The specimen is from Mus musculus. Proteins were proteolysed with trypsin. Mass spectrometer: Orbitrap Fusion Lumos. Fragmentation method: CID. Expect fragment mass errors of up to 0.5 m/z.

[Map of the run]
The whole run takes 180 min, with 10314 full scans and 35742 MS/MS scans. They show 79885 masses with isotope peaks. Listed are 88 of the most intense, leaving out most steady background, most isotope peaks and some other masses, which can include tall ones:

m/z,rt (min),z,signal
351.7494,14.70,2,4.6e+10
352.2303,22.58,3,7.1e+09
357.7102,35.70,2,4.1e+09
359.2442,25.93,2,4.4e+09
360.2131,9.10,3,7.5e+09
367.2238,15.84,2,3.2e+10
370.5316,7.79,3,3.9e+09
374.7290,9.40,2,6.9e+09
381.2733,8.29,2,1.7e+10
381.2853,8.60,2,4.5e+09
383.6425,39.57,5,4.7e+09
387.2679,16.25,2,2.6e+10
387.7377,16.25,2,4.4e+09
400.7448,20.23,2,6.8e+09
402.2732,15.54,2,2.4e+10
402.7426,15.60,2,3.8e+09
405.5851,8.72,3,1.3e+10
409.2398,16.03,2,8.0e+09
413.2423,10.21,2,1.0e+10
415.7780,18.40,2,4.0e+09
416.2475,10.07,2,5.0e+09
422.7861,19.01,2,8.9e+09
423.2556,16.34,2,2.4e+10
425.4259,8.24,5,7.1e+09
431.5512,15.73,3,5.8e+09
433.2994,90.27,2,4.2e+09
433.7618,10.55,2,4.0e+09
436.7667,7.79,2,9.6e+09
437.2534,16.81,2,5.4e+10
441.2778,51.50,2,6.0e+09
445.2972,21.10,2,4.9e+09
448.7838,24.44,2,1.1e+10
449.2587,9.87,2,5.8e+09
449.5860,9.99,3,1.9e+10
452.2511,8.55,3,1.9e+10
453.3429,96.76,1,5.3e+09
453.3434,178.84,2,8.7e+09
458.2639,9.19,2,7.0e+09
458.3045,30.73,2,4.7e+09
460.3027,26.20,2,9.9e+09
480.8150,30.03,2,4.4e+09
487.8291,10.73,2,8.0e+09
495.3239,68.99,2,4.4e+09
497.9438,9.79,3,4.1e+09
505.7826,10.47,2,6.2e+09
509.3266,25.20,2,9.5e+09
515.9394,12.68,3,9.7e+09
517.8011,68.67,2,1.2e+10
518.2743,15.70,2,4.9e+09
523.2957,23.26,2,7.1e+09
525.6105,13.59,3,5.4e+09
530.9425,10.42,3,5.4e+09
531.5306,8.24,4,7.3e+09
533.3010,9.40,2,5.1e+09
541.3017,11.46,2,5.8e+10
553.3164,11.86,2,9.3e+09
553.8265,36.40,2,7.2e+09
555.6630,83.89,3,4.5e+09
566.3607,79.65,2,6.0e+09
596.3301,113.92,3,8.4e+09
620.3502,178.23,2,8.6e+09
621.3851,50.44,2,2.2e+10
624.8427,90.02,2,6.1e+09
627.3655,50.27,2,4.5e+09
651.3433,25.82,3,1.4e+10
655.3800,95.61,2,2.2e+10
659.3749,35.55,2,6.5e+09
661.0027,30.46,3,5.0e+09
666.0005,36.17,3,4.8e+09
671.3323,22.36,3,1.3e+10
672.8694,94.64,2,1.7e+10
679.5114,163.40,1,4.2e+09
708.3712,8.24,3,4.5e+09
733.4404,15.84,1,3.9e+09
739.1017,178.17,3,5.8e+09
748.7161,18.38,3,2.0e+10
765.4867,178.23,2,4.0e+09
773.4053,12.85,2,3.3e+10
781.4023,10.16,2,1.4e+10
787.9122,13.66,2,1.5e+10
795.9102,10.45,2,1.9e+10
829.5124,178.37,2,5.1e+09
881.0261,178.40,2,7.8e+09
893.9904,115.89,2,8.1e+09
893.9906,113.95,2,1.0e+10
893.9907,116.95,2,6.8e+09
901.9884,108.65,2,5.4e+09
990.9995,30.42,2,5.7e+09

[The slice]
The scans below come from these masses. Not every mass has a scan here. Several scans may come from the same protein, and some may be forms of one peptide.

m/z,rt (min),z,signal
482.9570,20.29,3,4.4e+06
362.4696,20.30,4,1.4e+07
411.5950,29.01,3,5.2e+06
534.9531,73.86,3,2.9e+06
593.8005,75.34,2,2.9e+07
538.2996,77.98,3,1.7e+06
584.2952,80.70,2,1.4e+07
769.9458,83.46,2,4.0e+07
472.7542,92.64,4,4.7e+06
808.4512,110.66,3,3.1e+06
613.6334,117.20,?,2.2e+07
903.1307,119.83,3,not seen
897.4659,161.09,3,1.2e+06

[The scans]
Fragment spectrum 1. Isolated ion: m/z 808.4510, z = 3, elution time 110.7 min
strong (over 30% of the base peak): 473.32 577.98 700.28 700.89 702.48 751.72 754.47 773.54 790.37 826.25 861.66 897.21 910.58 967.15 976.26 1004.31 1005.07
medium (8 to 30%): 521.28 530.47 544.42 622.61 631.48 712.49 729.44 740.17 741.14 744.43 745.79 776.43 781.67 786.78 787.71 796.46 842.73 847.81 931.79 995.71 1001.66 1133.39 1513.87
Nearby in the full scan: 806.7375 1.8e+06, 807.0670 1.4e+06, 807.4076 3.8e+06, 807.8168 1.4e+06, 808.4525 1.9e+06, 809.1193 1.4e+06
Possible sequences:
1. (+229.16)-QAAASATQTIAAAQHAASAPK(+229.16): 90%
From: Talin-1 (Tln1, P26039)
Interpreted peaks: {"473.32": "y2", "544.42": "y3", "631.48": "y4", "702.48": "y5", "773.54": "y6", "910.58": "y7", "847.81": "y15++", "729.44": "b6", "530.47": "b9++", "622.61": "b11++", "1513.87": "b14", "826.25": "b15++", "861.66": "b16++", "897.21": "b17++", "976.26": "b19++", "712.49": "b6-NH3", "577.98": "b10-H2O++", "931.79": "b18-H2O++", "967.15": "b19-H2O++"}

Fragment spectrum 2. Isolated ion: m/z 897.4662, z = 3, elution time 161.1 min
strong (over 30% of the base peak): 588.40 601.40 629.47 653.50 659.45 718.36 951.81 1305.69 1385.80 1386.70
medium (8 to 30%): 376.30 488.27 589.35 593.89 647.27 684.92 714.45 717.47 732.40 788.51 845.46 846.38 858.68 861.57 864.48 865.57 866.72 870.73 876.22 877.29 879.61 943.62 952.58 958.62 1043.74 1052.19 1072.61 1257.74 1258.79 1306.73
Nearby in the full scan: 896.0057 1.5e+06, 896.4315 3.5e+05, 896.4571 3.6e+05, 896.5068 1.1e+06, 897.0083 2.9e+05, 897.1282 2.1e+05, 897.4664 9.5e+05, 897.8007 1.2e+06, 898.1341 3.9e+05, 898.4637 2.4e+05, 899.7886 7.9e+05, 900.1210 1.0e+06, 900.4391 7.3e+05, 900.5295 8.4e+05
Possible sequences:
1. (+229.16)-TLAQAMLNNAQPEQYEAPDK(+229.16): 99%
From: Transportin-1 (Tnpo1, Q8BFY9)
Interpreted peaks: {"376.30": "y1", "588.40": "y3", "659.45": "y4", "788.51": "y5", "1305.69": "y9", "653.50": "y9++", "717.47": "y10++", "714.45": "b5", "845.46": "b6", "958.62": "b7", "1072.61": "b8", "593.89": "b9++", "1257.74": "b10", "629.47": "b10++", "1385.80": "b11", "870.73": "b14++", "951.81": "b15++", "1052.19": "b17++", "861.57": "b14-H2O++", "589.35": "y3 13C", "846.38": "b6 13C", "1258.79": "b10 13C", "1306.73": "y9 13C", "1386.70": "b11 13C"}

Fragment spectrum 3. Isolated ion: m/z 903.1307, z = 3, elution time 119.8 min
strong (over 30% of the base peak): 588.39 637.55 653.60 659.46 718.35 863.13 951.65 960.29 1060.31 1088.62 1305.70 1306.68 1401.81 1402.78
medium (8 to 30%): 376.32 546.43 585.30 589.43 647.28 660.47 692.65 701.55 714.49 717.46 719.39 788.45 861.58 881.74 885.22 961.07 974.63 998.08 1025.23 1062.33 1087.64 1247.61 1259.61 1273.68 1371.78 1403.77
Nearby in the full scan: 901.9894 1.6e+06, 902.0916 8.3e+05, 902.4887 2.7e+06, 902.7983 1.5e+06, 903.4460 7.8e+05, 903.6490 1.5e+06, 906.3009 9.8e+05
Possible sequences:
1. (+229.16)-TLAQAM(+15.99)LNNAQPEQYEAPDK(+229.16) picked at isotope +1: 95%
From: Transportin-1 (Tnpo1, Q8BFY9)
Interpreted peaks: {"376.32": "y1", "588.39": "y3", "659.46": "y4", "788.45": "y5", "951.65": "y6", "1305.70": "y9", "653.60": "y9++", "717.46": "y10++", "714.49": "b5", "861.58": "b6", "974.63": "b7", "1088.62": "b8", "1273.68": "b10", "637.55": "b10++", "1401.81": "b11", "701.55": "b11++", "960.29": "b15++", "1060.31": "b17++", "1087.64": "y17-H2O++", "692.65": "b11-H2O++", "589.43": "y3 13C", "660.47": "y4 13C", "1306.68": "y9 13C", "1402.78": "b11 13C"}

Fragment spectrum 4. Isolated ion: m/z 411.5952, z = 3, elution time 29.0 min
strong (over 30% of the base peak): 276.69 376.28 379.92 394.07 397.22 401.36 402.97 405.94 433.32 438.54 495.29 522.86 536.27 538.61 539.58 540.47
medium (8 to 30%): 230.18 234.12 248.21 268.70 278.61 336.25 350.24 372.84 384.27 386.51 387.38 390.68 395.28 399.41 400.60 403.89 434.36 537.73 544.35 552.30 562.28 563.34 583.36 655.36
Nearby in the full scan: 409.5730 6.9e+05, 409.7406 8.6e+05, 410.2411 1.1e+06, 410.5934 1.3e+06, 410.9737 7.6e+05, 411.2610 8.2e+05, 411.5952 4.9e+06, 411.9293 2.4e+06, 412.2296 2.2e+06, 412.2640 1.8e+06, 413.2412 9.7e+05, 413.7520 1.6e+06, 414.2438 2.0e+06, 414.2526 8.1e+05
Possible sequences:
1. (+229.16)-RLTAEGK(+229.16): 95%
From: Leucine-rich single-pass membrane protein 1 (Lsmem1, Q3UQS2)
Interpreted peaks: {"376.28": "y1", "433.32": "y2", "562.28": "y3", "336.25": "b4++", "400.60": "b5++", "544.35": "y3-H2O", "583.36": "b3-NH3", "405.94": "precursor-H2O+++", "434.36": "y2 13C"}

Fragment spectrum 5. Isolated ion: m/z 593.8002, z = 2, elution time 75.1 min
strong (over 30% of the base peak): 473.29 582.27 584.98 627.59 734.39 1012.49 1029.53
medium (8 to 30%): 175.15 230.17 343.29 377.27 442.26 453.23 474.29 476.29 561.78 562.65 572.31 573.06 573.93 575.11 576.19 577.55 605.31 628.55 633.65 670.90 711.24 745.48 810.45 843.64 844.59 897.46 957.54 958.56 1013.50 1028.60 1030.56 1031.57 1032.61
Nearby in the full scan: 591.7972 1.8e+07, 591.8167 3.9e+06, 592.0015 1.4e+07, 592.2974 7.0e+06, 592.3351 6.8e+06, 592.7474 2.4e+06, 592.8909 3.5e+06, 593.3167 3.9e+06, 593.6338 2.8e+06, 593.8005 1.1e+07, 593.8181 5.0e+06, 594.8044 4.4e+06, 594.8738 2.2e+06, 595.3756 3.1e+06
Possible sequences:
1. (+229.16)-FVEEYDR: 99%
From: Angiotensin-converting enzyme (Ace, P09470)
Interpreted peaks: {"175.15": "y1", "453.23": "y3", "582.27": "y4", "711.24": "y5", "810.45": "y6", "377.27": "b1", "476.29": "b2", "605.31": "b3", "734.39": "b4", "897.46": "b5", "1012.49": "b6", "584.98": "precursor-H2O++", "1013.50": "b6 13C"}

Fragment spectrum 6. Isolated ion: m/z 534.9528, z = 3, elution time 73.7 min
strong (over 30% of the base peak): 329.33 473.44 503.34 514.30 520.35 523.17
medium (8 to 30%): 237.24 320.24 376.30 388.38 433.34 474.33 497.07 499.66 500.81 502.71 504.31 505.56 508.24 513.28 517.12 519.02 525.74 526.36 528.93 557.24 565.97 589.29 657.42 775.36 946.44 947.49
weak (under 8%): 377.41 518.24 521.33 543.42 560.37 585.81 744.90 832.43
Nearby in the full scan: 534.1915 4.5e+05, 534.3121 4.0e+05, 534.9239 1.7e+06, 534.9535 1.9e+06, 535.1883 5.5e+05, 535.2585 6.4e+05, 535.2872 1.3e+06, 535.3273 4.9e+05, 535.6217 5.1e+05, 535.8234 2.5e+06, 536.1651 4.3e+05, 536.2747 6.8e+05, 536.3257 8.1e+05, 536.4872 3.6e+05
Possible sequences:
1. (+229.16)-C(+57.02)QAWGNPSPK(+229.16): 99%
From: Intercellular adhesion molecule 1 (Icam1, P13597)
Interpreted peaks: {"376.30": "y1", "473.44": "y2", "237.24": "y2++", "560.37": "y3", "657.42": "y4", "329.33": "y4++", "508.24": "y7++", "589.29": "b3", "775.36": "b4", "388.38": "b4++", "832.43": "b5", "946.44": "b6", "565.97": "b8++", "513.28": "b7-H2O++", "528.93": "precursor-H2O+++", "474.33": "y2 13C", "947.49": "b6 13C"}

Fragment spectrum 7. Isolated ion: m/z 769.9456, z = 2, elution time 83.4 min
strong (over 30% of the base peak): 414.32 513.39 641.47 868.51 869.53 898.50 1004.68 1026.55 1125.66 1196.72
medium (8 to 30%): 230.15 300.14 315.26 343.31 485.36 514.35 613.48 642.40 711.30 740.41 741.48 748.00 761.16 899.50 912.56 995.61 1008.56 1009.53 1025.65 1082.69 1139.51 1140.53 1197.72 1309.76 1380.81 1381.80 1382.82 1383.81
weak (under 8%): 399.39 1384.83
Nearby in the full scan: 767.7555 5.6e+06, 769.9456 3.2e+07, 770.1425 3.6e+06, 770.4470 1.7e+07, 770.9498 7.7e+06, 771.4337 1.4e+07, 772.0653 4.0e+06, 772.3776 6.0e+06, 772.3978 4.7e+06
Possible sequences:
1. (+229.16)-IAVQP(+15.99)GTLGPQGR: 70%
From: Collagen alpha-2(IV) chain (Col4a2, P08122), if the peptide is right
Interpreted peaks: {"514.35": "y5", "898.50": "y9", "1026.55": "y10", "1125.66": "y11", "1196.72": "y12", "343.31": "b1", "414.32": "b2", "513.39": "b3", "641.47": "b4", "912.56": "b7", "1025.65": "b8", "1082.69": "b9", "1009.53": "y10-NH3", "315.26": "a1", "485.36": "a3", "613.48": "a4", "1008.56": "y10-H2O or b8-NH3", "761.16": "precursor-H2O++", "642.40": "b4 13C", "899.50": "y9 13C", "1197.72": "y12 13C"}

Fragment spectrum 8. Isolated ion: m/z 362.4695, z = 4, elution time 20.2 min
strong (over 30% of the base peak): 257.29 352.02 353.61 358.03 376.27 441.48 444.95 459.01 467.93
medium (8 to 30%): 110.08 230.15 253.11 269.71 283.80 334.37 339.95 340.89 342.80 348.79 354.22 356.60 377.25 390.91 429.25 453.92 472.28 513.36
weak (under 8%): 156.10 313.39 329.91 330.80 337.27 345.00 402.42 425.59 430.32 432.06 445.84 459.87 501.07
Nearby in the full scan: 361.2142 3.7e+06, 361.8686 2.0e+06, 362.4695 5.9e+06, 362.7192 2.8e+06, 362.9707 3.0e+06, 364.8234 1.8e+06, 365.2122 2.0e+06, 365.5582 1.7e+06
Possible sequences:
1. (+229.16)-AAGHTGPLHK(+229.16): 95%
From: Angiotensin-converting enzyme (Ace, P09470)
Interpreted peaks: {"376.27": "y1", "513.36": "y2", "257.29": "y2++", "390.91": "y5++", "441.48": "y6++", "429.25": "b3", "283.80": "b4++", "334.37": "b5++", "467.93": "b8++", "110.08": "imm. H", "377.25": "y1 13C", "430.32": "b3 13C"}

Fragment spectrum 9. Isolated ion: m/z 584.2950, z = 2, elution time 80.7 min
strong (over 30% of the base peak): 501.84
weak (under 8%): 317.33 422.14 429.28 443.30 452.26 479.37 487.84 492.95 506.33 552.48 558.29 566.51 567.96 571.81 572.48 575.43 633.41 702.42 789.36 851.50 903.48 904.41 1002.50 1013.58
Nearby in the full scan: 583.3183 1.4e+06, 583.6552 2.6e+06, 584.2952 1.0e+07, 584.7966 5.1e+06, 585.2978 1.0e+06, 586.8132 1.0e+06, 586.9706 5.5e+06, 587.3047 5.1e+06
Possible sequences:
1. (+229.16)-AGAEGSSNVF: 90%
From: Myosin regulatory light chain 11 (Myl11, P97457)
Interpreted peaks: {"429.28": "b3", "558.29": "b4", "702.42": "b6", "789.36": "b7", "903.48": "b8", "1002.50": "b9", "575.43": "precursor-H2O++", "904.41": "b8 13C"}

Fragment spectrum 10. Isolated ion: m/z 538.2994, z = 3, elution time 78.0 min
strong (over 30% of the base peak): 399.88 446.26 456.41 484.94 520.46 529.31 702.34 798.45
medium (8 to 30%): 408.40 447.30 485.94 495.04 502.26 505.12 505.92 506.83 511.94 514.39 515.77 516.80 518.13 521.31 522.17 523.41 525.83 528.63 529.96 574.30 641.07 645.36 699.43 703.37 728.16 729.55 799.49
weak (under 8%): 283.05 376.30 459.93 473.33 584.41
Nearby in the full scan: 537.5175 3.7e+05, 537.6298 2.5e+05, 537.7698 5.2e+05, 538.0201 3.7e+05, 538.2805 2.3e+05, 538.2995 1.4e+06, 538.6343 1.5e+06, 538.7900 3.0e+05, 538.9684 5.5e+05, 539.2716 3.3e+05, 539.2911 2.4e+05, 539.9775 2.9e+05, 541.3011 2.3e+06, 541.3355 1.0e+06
Possible sequences:
1. (+229.16)-GIP(+15.99)GEVLGAQP(+15.99)GTR: 60%
From: Collagen alpha-2(IV) chain (Col4a2, P08122), if the peptide is right
Interpreted peaks: {"446.26": "y4", "574.30": "y5", "645.36": "y6", "702.34": "y7", "408.40": "y8++", "699.43": "b5", "798.45": "b6", "456.41": "b7++", "484.94": "b8++", "520.46": "b9++", "584.41": "b10++", "641.07": "b11++", "447.30": "y4 13C", "703.37": "y7 13C", "799.49": "b6 13C"}

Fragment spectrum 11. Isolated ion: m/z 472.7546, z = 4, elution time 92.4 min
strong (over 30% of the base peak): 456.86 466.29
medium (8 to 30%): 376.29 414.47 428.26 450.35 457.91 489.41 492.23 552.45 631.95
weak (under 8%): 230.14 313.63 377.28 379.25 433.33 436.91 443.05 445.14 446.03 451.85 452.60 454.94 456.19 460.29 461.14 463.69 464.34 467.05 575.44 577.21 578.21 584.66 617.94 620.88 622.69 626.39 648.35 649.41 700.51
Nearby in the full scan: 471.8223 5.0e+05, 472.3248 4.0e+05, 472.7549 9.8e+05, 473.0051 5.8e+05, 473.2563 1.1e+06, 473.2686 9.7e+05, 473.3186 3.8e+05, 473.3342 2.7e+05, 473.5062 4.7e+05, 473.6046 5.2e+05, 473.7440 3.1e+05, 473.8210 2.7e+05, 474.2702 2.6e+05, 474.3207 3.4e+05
Possible sequences:
1. (+229.16)-M(+15.99)DVGHGC(+57.02)FIHIK(+229.16): 99%
From: Stefin-1 (Stfa1, P35175)
Interpreted peaks: {"376.29": "y1", "489.41": "y2", "626.39": "y3", "552.45": "y7++", "620.88": "y8++", "414.47": "y8+++", "649.41": "y9++", "466.29": "y10+++", "492.23": "b2", "648.35": "b4", "575.44": "b8++", "631.95": "b9++", "700.51": "b10++", "464.34": "a2"}

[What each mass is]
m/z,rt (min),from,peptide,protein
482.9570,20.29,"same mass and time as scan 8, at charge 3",(+229.16)-AAGHTGPLHK(+229.16),Ace
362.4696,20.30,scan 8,(+229.16)-AAGHTGPLHK(+229.16),Ace
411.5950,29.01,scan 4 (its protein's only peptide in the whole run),(+229.16)-RLTAEGK(+229.16),Lsmem1 (rests on one peptide)
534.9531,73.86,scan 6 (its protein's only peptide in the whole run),(+229.16)-C(+57.02)QAWGNPSPK(+229.16),Icam1 (rests on one peptide)
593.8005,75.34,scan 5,(+229.16)-FVEEYDR,Ace
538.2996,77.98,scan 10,(+229.16)-GIP(+15.99)GEVLGAQP(+15.99)GTR (uncertain),"Col4a2, if the peptide is right"
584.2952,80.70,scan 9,(+229.16)-AGAEGSSNVF,Myl11
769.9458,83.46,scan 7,(+229.16)-IAVQP(+15.99)GTLGPQGR (uncertain),"Col4a2, if the peptide is right"
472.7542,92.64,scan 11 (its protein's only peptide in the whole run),(+229.16)-M(+15.99)DVGHGC(+57.02)FIHIK(+229.16),Stfa1 (rests on one peptide)
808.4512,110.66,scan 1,(+229.16)-QAAASATQTIAAAQHAASAPK(+229.16),Tln1
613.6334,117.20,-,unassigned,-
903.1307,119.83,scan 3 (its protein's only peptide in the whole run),(+229.16)-TLAQAM(+15.99)LNNAQPEQYEAPDK(+229.16) picked at isotope +1,Tnpo1 (rests on one peptide)
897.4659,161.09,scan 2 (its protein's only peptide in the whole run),(+229.16)-TLAQAMLNNAQPEQYEAPDK(+229.16),Tnpo1 (rests on one peptide)

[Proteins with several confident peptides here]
- Scans 5 and 8: 2 peptides of Angiotensin-converting enzyme (Ace, P09470). These scans cover residues 657-663 and 1150-1159 of its 1312 residues.